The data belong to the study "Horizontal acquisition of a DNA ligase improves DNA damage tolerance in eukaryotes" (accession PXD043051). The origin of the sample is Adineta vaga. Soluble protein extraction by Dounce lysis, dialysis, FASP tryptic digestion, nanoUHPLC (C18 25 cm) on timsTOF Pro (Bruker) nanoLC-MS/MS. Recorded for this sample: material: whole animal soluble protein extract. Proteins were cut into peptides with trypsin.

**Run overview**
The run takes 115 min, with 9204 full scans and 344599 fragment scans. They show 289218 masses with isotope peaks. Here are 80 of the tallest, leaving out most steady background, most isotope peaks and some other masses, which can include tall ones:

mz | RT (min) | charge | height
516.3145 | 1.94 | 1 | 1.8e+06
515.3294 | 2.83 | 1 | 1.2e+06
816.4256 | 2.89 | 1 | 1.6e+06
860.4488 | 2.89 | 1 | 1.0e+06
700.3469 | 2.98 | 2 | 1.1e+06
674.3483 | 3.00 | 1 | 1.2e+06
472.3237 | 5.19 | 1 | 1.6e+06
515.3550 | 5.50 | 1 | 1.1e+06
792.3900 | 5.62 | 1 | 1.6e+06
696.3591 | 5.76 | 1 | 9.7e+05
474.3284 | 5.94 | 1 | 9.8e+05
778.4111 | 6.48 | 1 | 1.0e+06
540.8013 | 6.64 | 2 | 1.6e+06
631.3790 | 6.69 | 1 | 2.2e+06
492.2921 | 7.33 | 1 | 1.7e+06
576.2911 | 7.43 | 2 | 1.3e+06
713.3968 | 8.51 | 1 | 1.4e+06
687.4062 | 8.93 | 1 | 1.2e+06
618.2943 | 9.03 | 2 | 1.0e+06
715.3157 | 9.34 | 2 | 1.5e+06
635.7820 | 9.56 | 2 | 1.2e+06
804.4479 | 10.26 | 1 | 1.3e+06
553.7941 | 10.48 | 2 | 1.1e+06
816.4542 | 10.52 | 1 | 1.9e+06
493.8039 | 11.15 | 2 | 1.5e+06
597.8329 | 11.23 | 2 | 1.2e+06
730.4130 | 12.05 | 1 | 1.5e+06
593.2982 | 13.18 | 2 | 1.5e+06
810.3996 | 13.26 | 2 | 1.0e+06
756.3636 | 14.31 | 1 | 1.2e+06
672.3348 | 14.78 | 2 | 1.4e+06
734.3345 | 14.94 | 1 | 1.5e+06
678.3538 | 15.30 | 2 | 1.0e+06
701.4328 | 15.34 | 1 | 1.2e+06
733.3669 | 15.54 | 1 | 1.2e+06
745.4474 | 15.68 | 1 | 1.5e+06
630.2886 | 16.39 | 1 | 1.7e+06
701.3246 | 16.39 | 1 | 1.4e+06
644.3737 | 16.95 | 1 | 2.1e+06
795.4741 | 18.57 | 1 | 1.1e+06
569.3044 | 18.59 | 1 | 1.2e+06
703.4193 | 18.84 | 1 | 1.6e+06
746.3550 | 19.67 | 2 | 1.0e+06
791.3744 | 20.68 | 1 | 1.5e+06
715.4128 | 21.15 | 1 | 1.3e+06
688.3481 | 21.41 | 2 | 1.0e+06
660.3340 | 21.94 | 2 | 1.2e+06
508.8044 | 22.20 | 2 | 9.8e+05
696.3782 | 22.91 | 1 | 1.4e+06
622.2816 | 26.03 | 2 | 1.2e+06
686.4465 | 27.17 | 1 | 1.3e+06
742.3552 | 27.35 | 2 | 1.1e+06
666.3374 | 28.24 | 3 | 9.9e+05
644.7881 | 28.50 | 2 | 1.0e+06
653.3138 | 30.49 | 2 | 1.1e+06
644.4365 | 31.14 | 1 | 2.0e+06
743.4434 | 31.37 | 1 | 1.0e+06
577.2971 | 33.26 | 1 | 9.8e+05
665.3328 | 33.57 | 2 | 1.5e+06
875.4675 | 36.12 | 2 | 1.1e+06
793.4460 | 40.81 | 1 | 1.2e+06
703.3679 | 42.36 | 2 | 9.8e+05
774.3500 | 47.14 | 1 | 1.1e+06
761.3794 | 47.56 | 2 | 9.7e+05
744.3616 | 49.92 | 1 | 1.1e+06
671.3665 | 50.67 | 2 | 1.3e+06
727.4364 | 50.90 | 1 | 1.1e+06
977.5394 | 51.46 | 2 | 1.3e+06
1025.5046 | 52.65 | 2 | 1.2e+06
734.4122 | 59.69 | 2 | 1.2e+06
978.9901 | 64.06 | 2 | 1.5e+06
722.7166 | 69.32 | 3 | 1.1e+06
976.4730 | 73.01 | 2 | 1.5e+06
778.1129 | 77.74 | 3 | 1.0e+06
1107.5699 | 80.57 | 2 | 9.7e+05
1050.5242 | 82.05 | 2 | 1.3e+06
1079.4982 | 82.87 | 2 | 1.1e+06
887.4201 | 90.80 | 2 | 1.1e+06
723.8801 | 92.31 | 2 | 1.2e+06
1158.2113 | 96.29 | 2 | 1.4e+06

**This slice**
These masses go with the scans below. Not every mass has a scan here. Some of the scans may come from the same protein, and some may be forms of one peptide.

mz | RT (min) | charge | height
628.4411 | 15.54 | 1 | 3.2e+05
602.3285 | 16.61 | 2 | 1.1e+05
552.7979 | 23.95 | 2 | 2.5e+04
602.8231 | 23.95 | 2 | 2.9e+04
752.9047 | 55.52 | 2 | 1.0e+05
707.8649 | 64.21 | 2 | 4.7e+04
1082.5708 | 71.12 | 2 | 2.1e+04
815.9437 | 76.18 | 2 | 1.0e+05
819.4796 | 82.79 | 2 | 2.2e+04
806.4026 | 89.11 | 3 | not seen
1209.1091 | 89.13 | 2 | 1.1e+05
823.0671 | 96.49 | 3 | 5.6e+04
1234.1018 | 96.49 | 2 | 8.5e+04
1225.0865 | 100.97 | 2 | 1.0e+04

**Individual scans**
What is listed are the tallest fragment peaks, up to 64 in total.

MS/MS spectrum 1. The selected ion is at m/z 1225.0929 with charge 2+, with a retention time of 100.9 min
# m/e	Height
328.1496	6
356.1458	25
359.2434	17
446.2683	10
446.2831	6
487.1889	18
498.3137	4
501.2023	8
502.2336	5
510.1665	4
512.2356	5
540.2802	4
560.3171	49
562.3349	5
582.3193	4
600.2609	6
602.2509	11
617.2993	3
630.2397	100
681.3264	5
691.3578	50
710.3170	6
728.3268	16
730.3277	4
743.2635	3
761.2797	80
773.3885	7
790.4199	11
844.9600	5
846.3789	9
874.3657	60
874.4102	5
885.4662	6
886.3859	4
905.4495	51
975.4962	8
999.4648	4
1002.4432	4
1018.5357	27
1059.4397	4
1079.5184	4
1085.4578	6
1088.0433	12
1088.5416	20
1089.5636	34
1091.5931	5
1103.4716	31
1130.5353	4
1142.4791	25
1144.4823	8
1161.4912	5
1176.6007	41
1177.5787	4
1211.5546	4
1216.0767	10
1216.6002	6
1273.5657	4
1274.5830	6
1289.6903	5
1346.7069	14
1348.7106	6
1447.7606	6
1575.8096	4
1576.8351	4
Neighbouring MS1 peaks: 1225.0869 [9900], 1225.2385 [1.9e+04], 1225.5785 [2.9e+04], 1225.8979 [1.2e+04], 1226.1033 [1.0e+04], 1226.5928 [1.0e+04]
Proposed peptides: {"[-18.0106]-EYPEEMIQTGISAIDVMNSIAR": 0.75, "another sequence or form": 0.25}
From: Vacuolar proton pump subunit B (EDS130_LOCUS17634, A0A814KS23, Adineta ricciae), if the peptide is right
Interpreted peaks: 356.1458 = int(PEE) | 359.2434 = y3 | 446.2683 = y4 | 487.1889 = int(PEEM) | 501.2023 = b4 | 502.2336 = int(EMIQ) | 560.3171 = y5 | 630.2397 = b5 | 691.3578 = y6 | 728.3268 = int(PEEMIQ) | 743.2635 = b6-18 | 761.2797 = b6 | 773.3885 = y7-17 | 790.4199 = y7 | 844.9600 = y16^2 | 874.3657 = b7 | 905.4495 = y8 | 1002.4432 = b8 | 1018.5357 = y9 | 1079.5184 = y20-17^2 | 1085.4578 = b9-18 | 1088.0433 = y20^2 | 1088.5416 = y20^2 isotope | 1089.5636 = y10 | 1103.4716 = b9 | 1142.4791 = b10-18 | 1176.6007 = y11 | 1216.0767 = prec-18^2 | 1216.6002 = prec-17^2 | 1273.5657 = b11 | 1289.6903 = y12 | 1346.7069 = y13 | 1447.7606 = y14 | 1575.8096 = y15

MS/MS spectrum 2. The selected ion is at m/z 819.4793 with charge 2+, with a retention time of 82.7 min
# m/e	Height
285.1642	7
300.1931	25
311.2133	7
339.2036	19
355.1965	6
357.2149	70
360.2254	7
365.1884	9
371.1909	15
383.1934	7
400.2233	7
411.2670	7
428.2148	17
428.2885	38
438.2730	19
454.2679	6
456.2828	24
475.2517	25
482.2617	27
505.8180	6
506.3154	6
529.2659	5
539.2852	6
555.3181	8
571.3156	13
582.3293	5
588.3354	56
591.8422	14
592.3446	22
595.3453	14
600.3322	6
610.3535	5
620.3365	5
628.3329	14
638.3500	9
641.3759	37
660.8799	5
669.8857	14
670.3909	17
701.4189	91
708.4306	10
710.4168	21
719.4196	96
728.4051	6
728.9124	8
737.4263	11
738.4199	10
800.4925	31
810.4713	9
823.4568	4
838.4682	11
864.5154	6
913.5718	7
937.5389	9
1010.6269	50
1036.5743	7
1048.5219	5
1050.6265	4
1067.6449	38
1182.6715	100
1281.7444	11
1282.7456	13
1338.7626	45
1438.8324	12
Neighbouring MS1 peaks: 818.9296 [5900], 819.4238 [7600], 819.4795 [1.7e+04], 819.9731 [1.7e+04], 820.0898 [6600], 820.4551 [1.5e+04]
Proposed peptides: {"TVVGVN[+0.9840]GPLVILDNVK": 0.99}
From: Vacuolar proton pump subunit B (EDS130_LOCUS17634, A0A814KS23, Adineta ricciae)
Interpreted peaks: 300.1931 = b3 | 339.2036 = b4-18 | 357.2149 = b4 | 360.2254 = y3 | 371.1909 = int(VGVN[+0.9840]) | 383.1934 = int(N[+0.9840]GPL) | 428.2885 = a5 | 438.2730 = b5-18 | 456.2828 = b5 | 475.2517 = y4 | 505.8180 = y9^2 | 506.3154 = y9^2 isotope | 571.3156 = b6 | 588.3354 = y5 | 591.8422 = y11^2 | 600.3322 = a7 | 628.3329 = b7 | 641.3759 = y12^2 | 660.8799 = y13-18^2 | 669.8857 = y13^2 | 670.3909 = y13^2 isotope | 701.4189 = y6 | 710.4168 = y14-18^2 | 719.4196 = y14^2 | 800.4925 = y7 | 810.4713 = prec-18^2 | 838.4682 = b9 | 913.5718 = y8 | 937.5389 = b10 | 1010.6269 = y9 | 1050.6265 = b11 | 1067.6449 = y10 | 1182.6715 = y11 | 1281.7444 = y12 | 1282.7456 = y12 isotope | 1338.7626 = y13

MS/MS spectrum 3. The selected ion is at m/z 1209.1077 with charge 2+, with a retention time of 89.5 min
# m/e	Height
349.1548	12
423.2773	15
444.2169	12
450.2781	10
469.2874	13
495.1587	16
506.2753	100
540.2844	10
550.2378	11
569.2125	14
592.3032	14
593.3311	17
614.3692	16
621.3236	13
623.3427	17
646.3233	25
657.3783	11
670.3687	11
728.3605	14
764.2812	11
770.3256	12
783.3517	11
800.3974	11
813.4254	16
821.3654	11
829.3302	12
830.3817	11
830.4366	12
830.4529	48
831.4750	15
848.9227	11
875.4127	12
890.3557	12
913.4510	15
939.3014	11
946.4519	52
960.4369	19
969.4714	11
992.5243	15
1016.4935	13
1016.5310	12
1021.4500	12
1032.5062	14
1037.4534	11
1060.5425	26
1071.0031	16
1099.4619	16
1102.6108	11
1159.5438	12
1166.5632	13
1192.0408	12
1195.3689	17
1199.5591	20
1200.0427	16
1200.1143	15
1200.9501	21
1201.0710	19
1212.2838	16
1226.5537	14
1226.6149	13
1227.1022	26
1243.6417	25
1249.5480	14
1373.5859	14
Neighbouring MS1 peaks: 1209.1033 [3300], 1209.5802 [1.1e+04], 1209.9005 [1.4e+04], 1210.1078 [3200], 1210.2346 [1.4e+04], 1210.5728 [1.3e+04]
Proposed peptides: {"GPSVLAED[+14.0157]YLDINGEPINPFSR": 0.20, "GPSVLAE[+14.0157]DYLDINGEPINPFSR": 0.10, "another sequence or form": 0.70}
From: Vacuolar proton pump subunit B (EDS130_LOCUS17634, A0A814KS23, Adineta ricciae), if the peptide is right
Interpreted peaks, taking the likeliest candidate: 506.2753 = y4 | 813.4254 = y7-17 | 830.4529 = y7 | 946.4519 = b9 | 1016.5310 = y9 | 1200.1143 = prec-18^2 | 1226.6149 = y11-17 | 1243.6417 = y11

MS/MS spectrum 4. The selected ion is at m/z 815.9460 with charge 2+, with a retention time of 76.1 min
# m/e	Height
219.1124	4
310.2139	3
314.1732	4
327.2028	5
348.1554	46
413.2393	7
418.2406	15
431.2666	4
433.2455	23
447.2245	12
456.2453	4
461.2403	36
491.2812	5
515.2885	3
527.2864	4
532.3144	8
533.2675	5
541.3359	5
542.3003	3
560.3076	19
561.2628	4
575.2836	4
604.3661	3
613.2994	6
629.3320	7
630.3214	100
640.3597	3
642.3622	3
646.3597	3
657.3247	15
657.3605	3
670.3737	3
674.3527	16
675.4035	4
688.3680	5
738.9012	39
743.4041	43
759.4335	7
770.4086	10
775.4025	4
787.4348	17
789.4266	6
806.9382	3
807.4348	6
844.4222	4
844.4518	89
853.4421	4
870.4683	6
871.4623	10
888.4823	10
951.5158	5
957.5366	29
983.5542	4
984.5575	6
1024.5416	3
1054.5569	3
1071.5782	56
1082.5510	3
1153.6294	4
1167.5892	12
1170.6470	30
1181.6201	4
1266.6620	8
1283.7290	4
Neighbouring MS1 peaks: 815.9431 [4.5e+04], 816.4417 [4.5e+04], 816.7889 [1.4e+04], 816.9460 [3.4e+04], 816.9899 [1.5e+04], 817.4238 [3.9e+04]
Proposed peptides: {"FAEIVNLTLPDGSVR": 0.99}
From: Vacuolar proton pump subunit B (EDS130_LOCUS17634, A0A814KS23, Adineta ricciae)
Interpreted peaks: 219.1124 = b2 | 314.1732 = int(AEI) | 327.2028 = int(IVN) | 348.1554 = b3 | 413.2393 = int(AEIV) | 418.2406 = y4 | 433.2455 = a4 | 456.2453 = int(EIVN) | 461.2403 = b4 | 527.2864 = y10-18^2 | 532.3144 = a5 | 533.2675 = y5 | 542.3003 = b5-18 | 560.3076 = b5 | 613.2994 = y6-17 | 630.3214 = y6 | 646.3597 = a6 | 657.3247 = b6-17 | 674.3527 = b6 | 743.4041 = y7 | 770.4086 = b7-17 | 787.4348 = b7 | 806.9382 = prec-18^2 | 807.4348 = prec-17^2 | 844.4518 = y8 | 870.4683 = b8-18 | 871.4623 = b8-17 | 888.4823 = b8 | 957.5366 = y9 | 983.5542 = b9-18 | 1054.5569 = y10-17 | 1071.5782 = y10 | 1153.6294 = y11-17 | 1170.6470 = y11 | 1283.7290 = y12

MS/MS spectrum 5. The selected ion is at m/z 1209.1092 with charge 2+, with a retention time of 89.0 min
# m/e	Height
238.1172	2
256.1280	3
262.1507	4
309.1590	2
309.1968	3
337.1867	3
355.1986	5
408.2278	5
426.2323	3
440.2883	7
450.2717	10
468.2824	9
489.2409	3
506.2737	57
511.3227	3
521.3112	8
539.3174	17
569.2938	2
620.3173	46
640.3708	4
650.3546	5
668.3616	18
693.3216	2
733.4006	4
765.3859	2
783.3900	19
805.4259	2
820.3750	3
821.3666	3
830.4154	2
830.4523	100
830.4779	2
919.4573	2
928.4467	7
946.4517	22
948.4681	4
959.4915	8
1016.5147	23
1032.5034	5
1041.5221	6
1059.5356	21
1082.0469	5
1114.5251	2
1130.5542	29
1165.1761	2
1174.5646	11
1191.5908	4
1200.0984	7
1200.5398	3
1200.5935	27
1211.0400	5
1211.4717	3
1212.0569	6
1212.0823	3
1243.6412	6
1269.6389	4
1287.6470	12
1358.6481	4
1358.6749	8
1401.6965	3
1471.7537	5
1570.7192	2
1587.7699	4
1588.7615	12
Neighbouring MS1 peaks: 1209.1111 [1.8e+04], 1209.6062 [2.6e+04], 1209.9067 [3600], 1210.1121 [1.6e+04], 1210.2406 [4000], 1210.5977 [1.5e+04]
Proposed peptides: unidentified

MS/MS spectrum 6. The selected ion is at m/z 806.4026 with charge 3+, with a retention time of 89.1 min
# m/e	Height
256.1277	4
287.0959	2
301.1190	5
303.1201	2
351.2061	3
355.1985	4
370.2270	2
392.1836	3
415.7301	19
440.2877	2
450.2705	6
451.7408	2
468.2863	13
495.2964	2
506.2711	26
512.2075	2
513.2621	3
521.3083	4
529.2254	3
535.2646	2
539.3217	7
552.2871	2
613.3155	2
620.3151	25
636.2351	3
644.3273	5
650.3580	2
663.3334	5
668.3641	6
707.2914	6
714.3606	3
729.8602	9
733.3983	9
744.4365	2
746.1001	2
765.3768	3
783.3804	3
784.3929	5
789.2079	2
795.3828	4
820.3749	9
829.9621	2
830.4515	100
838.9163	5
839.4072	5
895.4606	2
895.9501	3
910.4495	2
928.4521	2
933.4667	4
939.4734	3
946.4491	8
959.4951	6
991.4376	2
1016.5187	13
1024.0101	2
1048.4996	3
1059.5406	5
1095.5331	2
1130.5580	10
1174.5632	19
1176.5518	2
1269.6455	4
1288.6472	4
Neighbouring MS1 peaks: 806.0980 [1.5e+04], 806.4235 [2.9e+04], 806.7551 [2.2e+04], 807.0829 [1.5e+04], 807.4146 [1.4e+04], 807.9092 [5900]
Proposed peptides: none found

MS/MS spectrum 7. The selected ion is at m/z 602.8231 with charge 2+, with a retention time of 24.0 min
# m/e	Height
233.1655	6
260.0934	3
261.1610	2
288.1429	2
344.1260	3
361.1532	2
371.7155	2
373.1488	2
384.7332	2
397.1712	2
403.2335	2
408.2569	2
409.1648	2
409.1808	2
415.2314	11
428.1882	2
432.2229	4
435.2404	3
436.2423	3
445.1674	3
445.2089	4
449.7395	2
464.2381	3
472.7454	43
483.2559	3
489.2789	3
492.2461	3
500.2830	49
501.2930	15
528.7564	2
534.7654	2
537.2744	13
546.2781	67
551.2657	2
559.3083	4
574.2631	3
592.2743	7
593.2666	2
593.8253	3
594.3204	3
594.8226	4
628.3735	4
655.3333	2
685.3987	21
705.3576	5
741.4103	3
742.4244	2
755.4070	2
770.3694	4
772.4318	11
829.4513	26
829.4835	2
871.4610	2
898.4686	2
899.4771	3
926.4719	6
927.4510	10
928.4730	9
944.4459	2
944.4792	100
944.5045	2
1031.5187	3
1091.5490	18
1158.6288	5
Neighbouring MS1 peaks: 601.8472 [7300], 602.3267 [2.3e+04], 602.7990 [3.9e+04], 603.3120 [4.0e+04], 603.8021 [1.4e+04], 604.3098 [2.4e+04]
Proposed peptides: {"IFN[+0.9840]GSGKPIDR": 0.99}
From: Vacuolar proton pump subunit B (EDS130_LOCUS17634, A0A814KS23, Adineta ricciae)
Interpreted peaks: 233.1655 = a2 | 261.1610 = b2 | 403.2335 = y3 | 415.2314 = y8^2 | 449.7395 = b9-17^2 | 472.7454 = y9^2 | 483.2559 = y4-17 | 500.2830 = y4 | 537.2744 = y10-18^2 | 546.2781 = y10^2 | 628.3735 = y5 | 685.3987 = y6 | 705.3576 = b7 | 755.4070 = y7-17 | 772.4318 = y7 | 829.4513 = y8 | 898.4686 = b9-17 | 926.4719 = y9-18 | 927.4510 = y9-17 | 944.4792 = y9 | 1091.5490 = y10

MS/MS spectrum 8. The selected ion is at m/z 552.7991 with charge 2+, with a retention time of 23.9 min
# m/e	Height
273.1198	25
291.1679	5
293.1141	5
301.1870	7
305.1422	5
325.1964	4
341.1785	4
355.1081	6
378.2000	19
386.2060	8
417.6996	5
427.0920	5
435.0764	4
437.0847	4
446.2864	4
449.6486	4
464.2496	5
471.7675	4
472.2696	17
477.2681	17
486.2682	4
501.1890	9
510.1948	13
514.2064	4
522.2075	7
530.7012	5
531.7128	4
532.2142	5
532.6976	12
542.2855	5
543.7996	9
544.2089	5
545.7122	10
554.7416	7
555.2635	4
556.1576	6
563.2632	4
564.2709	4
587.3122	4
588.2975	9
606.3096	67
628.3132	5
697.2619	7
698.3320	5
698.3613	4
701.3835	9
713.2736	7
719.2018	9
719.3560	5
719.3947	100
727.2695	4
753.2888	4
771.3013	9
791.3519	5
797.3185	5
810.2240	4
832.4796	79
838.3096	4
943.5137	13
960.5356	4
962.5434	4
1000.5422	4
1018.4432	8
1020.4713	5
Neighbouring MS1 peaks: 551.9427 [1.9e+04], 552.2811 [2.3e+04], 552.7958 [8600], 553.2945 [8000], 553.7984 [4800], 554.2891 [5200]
Proposed peptides: {"SGQILEVSGSK": 0.99}
From: Vacuolar proton pump subunit B (EDS130_LOCUS17634, A0A814KS23, Adineta ricciae)
Interpreted peaks: 273.1198 = b3 | 291.1679 = y3 | 378.2000 = y4 | 386.2060 = b4 | 471.7675 = y9-18^2 | 477.2681 = y5 | 543.7996 = prec-18^2 | 588.2975 = y6-18 | 606.3096 = y6 | 701.3835 = y7-18 | 719.3947 = y7 | 832.4796 = y8 | 943.5137 = y9-17 | 960.5356 = y9 | 1000.5422 = y10-17

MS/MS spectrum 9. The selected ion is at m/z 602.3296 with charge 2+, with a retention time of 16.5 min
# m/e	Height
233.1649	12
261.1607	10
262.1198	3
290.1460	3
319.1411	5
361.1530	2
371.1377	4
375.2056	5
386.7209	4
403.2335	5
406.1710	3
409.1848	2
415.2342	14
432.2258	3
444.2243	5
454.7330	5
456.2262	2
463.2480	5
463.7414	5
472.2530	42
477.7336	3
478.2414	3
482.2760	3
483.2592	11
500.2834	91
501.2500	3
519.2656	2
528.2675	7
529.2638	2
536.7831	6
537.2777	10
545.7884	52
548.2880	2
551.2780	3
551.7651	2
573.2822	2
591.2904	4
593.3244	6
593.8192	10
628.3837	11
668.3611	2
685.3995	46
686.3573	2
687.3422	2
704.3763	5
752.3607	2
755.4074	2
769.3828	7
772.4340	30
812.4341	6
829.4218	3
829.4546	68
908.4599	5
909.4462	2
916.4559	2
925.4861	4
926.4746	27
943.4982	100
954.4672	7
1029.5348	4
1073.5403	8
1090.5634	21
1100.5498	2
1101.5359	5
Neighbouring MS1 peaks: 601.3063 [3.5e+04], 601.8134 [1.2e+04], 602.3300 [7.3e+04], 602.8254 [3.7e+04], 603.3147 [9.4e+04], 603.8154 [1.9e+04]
Against scan 7, the neutral mass is about 0.99 Da lighter. Shared peaks include scan 7's b2, y3, y4, y5, y6, y7, y8 and y8^2. Moved by the same mass, divided by the ion's charge: that scan's b7 to 704.3763, y9 to 943.4982, y9^2 to 472.2530, y10 to 1090.5634, y10^2 to 545.7884.
Proposed peptides: {"IFNGSGKPIDR": 0.99}
From: Vacuolar proton pump subunit B (EDS130_LOCUS17634, A0A814KS23, Adineta ricciae)
Interpreted peaks: 233.1649 = a2 | 261.1607 = b2 | 262.1198 = int(FN) | 290.1460 = y2 | 319.1411 = int(FNG) | 375.2056 = b3 | 386.7209 = y7^2 | 403.2335 = y3 | 406.1710 = int(FNGS) | 415.2342 = y8^2 | 432.2258 = b4 | 463.2480 = y9-18^2 | 463.7414 = y9-17^2 | 472.2530 = y9^2 | 482.2760 = y4-18 | 483.2592 = y4-17 | 500.2834 = y4 | 501.2500 = b5-18 | 519.2656 = b5 | 536.7831 = y10-18^2 | 537.2777 = y10-17^2 | 545.7884 = y10^2 | 593.3244 = prec-18^2 | 593.8192 = prec-17^2 | 628.3837 = y5 | 685.3995 = y6 | 686.3573 = b7-18 | 687.3422 = b7-17 | 704.3763 = b7 | 755.4074 = y7-17 | 772.4340 = y7 | 812.4341 = y8-17 | 829.4546 = y8 | 925.4861 = y9-18 | 926.4746 = y9-17 | 943.4982 = y9 | 1029.5348 = b10 | 1073.5403 = y10-17 | 1090.5634 = y10

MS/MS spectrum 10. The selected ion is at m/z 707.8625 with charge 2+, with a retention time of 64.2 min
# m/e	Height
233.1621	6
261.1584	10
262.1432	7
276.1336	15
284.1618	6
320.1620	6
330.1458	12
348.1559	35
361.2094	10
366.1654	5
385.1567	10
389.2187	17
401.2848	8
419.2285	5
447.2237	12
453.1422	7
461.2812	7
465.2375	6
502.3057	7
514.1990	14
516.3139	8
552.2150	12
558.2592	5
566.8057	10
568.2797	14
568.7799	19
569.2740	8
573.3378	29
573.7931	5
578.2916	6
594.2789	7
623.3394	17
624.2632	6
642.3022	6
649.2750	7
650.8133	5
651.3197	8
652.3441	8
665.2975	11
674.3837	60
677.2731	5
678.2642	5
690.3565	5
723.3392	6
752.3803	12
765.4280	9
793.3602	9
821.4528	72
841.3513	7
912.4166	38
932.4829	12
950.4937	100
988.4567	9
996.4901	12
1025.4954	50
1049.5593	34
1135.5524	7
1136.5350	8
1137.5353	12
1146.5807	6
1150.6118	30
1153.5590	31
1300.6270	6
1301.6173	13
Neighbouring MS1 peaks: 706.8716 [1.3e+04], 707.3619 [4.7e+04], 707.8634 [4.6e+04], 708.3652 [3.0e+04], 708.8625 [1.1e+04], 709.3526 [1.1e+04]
Proposed peptides: {"YTTVEFTGDILR": 0.99}
From: Vacuolar proton pump subunit B (EDS130_LOCUS17634, A0A814KS23, Adineta ricciae)
Interpreted peaks: 348.1559 = b3-18 | 366.1654 = b3 | 401.2848 = y3 | 447.2237 = b4-18 | 465.2375 = b4 | 516.3139 = y4 | 566.8057 = y10-18^2 | 573.3378 = y5 | 594.2789 = b5 | 674.3837 = y6 | 723.3392 = b6-18 | 821.4528 = y7 | 932.4829 = y8-18 | 950.4937 = y8 | 1049.5593 = y9 | 1150.6118 = y10
Apparently also in the isolation window: IFQLC[+57.0215]EYVVDK [z=2] - 261.1584 = b2 | 361.2094 = y3 | 389.2187 = b3 | 502.3057 = b4 | 623.3394 = y5 | 752.3803 = y6 | 912.4166 = y7 | 1025.4954 = y8 | 1153.5590 = y9 | 1300.6270 = y10

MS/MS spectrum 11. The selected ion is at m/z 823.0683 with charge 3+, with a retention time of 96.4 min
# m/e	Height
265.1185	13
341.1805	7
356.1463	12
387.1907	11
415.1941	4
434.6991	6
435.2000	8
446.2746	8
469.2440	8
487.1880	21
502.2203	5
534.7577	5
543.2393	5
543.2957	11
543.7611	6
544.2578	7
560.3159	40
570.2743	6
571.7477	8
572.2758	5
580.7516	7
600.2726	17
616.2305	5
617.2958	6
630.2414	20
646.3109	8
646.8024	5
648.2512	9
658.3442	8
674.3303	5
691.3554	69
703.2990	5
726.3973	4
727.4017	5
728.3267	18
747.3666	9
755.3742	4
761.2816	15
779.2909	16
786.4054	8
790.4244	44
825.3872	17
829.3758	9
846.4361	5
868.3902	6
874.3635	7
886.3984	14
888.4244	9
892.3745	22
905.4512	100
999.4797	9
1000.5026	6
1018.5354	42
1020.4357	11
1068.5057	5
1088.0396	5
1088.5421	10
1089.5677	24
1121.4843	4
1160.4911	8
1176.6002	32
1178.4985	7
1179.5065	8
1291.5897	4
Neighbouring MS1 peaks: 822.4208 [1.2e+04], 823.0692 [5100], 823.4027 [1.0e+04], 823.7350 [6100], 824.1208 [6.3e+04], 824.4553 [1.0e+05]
Proposed peptides: {"EYPEEMIQTGISAIDVMNSIAR": 0.99}
From: Vacuolar proton pump subunit B (EDS130_LOCUS17634, A0A814KS23, Adineta ricciae)
Interpreted peaks: 265.1185 = a2 | 356.1463 = int(PEE) | 387.1907 = int(SAID) | 446.2746 = y4 | 487.1880 = int(PEEM) | 560.3159 = y5 | 600.2726 = int(PEEMI) | 630.2414 = b5-18 | 648.2512 = b5 | 674.3303 = y6-17 | 691.3554 = y6 | 728.3267 = int(PEEMIQ) | 761.2816 = b6-18 | 779.2909 = b6 | 790.4244 = y7 | 874.3635 = b7-18 | 888.4244 = y8-17 | 892.3745 = b7 | 905.4512 = y8 | 1018.5354 = y9 | 1020.4357 = b8 | 1088.0396 = y20^2 | 1088.5421 = y20^2 isotope | 1089.5677 = y10 | 1121.4843 = b9 | 1160.4911 = b10-18 | 1176.6002 = y11 | 1178.4985 = b10 | 1179.5065 = b10 isotope | 1291.5897 = b11

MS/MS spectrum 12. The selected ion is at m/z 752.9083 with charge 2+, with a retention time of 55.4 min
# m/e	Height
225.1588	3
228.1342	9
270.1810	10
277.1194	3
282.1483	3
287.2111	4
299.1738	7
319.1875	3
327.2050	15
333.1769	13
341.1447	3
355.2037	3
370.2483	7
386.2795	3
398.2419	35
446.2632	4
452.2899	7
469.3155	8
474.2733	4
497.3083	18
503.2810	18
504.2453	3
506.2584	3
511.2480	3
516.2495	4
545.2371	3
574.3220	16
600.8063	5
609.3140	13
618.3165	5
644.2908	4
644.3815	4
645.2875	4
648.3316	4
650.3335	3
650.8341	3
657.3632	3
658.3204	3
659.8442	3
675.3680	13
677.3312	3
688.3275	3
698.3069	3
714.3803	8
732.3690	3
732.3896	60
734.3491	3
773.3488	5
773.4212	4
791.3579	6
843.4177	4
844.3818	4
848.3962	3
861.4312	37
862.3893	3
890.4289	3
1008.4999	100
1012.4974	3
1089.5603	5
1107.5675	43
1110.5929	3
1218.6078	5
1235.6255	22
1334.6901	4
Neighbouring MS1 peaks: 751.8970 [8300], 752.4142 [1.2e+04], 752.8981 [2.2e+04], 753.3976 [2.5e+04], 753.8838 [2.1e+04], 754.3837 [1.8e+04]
Proposed peptides: {"AVVQVFEGTAGIDAK": 0.99}
From: Vacuolar proton pump subunit B (EDS130_LOCUS17634, A0A814KS23, Adineta ricciae)
Interpreted peaks: 228.1342 = int(VQ) | 270.1810 = b3 | 277.1194 = int(FE) | 327.2050 = int(VVQ) | 333.1769 = y3 | 398.2419 = b4 | 446.2632 = y4 | 469.3155 = a5 | 474.2733 = int(VQVF) | 497.3083 = b5 | 503.2810 = y5 | 504.2453 = int(QVFE) | 574.3220 = y6 | 609.3140 = y12-18^2 | 618.3165 = y12^2 | 644.3815 = b6 | 657.3632 = y7-18 | 675.3680 = y7 | 714.3803 = y8-18 | 732.3896 = y8 | 773.4212 = b7 | 843.4177 = y9-18 | 861.4312 = y9 | 1008.4999 = y10 | 1089.5603 = y11-18 | 1107.5675 = y11 | 1218.6078 = y12-17 | 1235.6255 = y12 | 1334.6901 = y13

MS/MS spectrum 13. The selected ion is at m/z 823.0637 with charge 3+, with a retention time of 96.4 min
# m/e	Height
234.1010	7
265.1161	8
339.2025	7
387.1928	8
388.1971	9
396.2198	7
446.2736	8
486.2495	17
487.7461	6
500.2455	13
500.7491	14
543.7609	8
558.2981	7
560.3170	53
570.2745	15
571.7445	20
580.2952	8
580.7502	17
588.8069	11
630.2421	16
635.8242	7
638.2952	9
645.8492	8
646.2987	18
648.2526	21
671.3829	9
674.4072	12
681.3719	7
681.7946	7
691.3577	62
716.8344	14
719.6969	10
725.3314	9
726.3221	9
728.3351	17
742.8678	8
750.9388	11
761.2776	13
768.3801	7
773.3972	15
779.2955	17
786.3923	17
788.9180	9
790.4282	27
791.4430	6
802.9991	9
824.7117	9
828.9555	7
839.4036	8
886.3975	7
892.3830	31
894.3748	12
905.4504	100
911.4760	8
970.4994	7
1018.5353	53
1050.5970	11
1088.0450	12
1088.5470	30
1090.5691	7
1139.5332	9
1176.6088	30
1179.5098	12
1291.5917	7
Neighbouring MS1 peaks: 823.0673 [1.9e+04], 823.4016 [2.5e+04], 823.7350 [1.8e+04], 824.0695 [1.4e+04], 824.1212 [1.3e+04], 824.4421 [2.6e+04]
The same precursor as scan 11 and at about the same time. Shared peaks include that scan's y4, y5, y6, y7, y8, y9, y11 and y20^2.
Proposed peptides: {"EYPEEMIQTGISAIDVMNSIAR": 0.99}
From: Vacuolar proton pump subunit B (EDS130_LOCUS17634, A0A814KS23, Adineta ricciae)
Interpreted peaks: 265.1161 = a2 | 446.2736 = y4 | 560.3170 = y5 | 580.2952 = y11-17^2 | 588.8069 = y11^2 | 630.2421 = b5-18 | 648.2526 = b5 | 691.3577 = y6 | 728.3351 = int(PEEMIQ) | 761.2776 = b6-18 | 773.3972 = y7-17 | 779.2955 = b6 | 790.4282 = y7 | 892.3830 = b7 | 905.4504 = y8 | 1018.5353 = y9 | 1088.0450 = y20^2 | 1088.5470 = y20^2 isotope | 1176.6088 = y11 | 1291.5917 = b11

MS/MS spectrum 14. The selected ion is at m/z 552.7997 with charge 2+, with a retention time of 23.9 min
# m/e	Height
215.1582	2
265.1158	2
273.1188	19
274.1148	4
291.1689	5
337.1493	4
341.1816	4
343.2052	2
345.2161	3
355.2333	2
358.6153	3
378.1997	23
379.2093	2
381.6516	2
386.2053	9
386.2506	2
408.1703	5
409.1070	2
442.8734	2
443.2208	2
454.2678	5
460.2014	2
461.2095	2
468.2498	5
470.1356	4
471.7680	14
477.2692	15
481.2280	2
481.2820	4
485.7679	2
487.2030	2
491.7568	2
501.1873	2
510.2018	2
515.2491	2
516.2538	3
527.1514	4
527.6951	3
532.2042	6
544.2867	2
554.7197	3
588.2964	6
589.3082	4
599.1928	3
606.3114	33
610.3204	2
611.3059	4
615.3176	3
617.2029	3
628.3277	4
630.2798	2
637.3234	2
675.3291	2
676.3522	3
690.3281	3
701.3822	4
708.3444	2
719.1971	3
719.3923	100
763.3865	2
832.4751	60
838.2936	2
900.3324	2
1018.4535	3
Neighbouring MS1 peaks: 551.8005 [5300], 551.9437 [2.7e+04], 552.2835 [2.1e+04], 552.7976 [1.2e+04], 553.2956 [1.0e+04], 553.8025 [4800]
Same precursor as scan 8 and at about the same time. Recurring here: that scan's b3, b4, y3, y4, y5, y6, y7 and y8.
Proposed peptides: {"SGQILEVSGSK": 0.99}
From: Vacuolar proton pump subunit B (EDS130_LOCUS17634, A0A814KS23, Adineta ricciae)
Interpreted peaks: 273.1188 = b3 | 291.1689 = y3 | 355.2333 = int(QIL) | 378.1997 = y4 | 386.2053 = b4 | 471.7680 = y9-18^2 | 477.2692 = y5 | 481.2820 = b5-18 | 544.2867 = prec-17^2 | 588.2964 = y6-18 | 606.3114 = y6 | 610.3204 = b6-18 | 611.3059 = b6-17 | 628.3277 = b6 | 701.3822 = y7-18 | 719.3923 = y7 | 832.4751 = y8

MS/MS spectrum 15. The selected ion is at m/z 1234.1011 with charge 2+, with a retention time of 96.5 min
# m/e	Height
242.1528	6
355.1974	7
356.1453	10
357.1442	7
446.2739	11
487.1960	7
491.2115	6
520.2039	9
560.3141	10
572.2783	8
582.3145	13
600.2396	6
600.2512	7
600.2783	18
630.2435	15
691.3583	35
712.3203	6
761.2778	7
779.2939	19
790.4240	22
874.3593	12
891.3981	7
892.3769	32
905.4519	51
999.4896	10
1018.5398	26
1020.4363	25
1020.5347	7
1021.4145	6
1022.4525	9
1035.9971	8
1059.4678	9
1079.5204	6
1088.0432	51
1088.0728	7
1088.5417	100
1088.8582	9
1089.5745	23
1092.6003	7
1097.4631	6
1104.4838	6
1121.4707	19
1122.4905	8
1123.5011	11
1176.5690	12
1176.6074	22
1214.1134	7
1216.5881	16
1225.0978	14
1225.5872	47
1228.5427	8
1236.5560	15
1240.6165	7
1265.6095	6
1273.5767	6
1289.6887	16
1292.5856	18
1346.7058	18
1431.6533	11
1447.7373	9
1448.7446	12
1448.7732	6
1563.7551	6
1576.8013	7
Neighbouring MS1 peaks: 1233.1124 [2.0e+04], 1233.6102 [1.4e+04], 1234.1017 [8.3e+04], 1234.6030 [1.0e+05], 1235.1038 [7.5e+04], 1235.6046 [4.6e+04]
The same neutral mass as scan 11, in a different charge state and at about the same time. Shared peaks include that scan's y5, y6, y7, y8, y9, y10, y11 and y20^2.
Proposed peptides: {"EYPEEMIQTGISAIDVMNSIAR": 0.99}
From: Vacuolar proton pump subunit B (EDS130_LOCUS17634, A0A814KS23, Adineta ricciae)
Interpreted peaks: 356.1453 = int(PEE) | 446.2739 = y4 | 560.3141 = y5 | 630.2435 = b5-18 | 691.3583 = y6 | 761.2778 = b6-18 | 779.2939 = b6 | 790.4240 = y7 | 874.3593 = b7-18 | 892.3769 = b7 | 905.4519 = y8 | 1018.5398 = y9 | 1020.4363 = b8 | 1079.5204 = y20-17^2 | 1088.0432 = y20^2 | 1088.5417 = y20^2 isotope | 1089.5745 = y10 | 1176.6074 = y11 | 1225.0978 = prec-18^2 | 1225.5872 = prec-17^2 | 1273.5767 = b11-18 | 1289.6887 = y12 | 1346.7058 = y13 | 1431.6533 = b13-18

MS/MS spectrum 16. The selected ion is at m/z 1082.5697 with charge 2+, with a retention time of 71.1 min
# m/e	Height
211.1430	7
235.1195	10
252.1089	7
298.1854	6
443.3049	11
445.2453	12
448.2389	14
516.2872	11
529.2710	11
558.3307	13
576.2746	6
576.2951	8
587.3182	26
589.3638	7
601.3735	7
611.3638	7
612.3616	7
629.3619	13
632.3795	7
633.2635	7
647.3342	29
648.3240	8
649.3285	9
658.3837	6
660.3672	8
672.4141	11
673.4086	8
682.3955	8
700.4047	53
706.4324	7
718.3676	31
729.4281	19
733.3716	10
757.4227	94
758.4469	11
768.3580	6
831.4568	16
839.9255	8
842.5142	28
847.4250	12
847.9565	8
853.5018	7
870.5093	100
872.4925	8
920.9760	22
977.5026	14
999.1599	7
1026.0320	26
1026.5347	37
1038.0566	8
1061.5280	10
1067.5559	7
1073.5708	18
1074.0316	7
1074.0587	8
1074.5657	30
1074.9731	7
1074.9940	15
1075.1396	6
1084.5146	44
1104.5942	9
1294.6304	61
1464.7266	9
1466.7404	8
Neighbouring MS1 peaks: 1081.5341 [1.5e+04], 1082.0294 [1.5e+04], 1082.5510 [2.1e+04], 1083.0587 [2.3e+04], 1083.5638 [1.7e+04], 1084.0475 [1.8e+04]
Proposed peptides: {"IPIFSAAGLPHNDIAAQIC[+57.0215]R": 0.99}
From: Vacuolar proton pump subunit B (EDS130_LOCUS17634, A0A814KS23, Adineta ricciae)
Interpreted peaks: 211.1430 = b2 | 235.1195 = int(PH) | 252.1089 = int(HN) | 445.2453 = int(PIFS) | 448.2389 = y3 | 558.3307 = b5 | 576.2951 = y4 | 587.3182 = int(PIFSAA) | 601.3735 = a6 | 611.3638 = b6-18 | 629.3619 = b6 | 647.3342 = y5 | 682.3955 = b7-18 | 700.4047 = b7 | 718.3676 = y6 | 729.4281 = a8 | 757.4227 = b8 | 831.4568 = y7 | 842.5142 = a9 | 847.4250 = y16^2 | 870.5093 = b9 | 920.9760 = y17^2 | 977.5026 = y18^2 | 1026.0320 = y19^2 | 1026.5347 = y19^2 isotope | 1073.5708 = prec-18^2 | 1074.0587 = prec-17^2 | 1294.6304 = y11 | 1464.7266 = y13

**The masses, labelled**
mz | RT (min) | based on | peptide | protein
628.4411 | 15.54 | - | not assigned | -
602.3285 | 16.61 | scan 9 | IFNGSGKPIDR | Vacuolar proton pump subunit B (A0A814KS23)
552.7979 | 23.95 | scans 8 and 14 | SGQILEVSGSK | Vacuolar proton pump subunit B (A0A814KS23)
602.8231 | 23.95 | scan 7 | IFN[+0.9840]GSGKPIDR | Vacuolar proton pump subunit B (A0A814KS23)
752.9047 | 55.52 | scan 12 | AVVQVFEGTAGIDAK | Vacuolar proton pump subunit B (A0A814KS23)
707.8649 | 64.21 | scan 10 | YTTVEFTGDILR | Vacuolar proton pump subunit B (A0A814KS23)
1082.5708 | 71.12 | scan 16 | IPIFSAAGLPHNDIAAQIC[+57.0215]R | Vacuolar proton pump subunit B (A0A814KS23)
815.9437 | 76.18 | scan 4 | FAEIVNLTLPDGSVR | Vacuolar proton pump subunit B (A0A814KS23)
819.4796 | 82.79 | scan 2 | TVVGVN[+0.9840]GPLVILDNVK | Vacuolar proton pump subunit B (A0A814KS23)
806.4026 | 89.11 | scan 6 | not assigned | -
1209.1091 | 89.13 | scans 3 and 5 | GPSVLAED[+14.0157]YLDINGEPINPFSR (only a guess) | Vacuolar proton pump subunit B (A0A814KS23), if the peptide is right
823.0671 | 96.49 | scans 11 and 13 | EYPEEMIQTGISAIDVMNSIAR | Vacuolar proton pump subunit B (A0A814KS23)
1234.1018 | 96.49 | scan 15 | EYPEEMIQTGISAIDVMNSIAR | Vacuolar proton pump subunit B (A0A814KS23)
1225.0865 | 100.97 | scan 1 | [-18.0106]-EYPEEMIQTGISAIDVMNSIAR (uncertain) | Vacuolar proton pump subunit B (A0A814KS23), if the peptide is right

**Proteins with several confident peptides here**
- Scans 2, 4, 7, 8, 9, 10, 11, 12, 13, 14, 15 and 16: 8 peptides of Vacuolar proton pump subunit B (EDS130_LOCUS17634, A0A814KS23, Adineta ricciae). These scans cover residues 66-81, 85-137, 148-158, 181-202 and 206-225 of its 538 residues. Scans 1 and 3 may belong here too.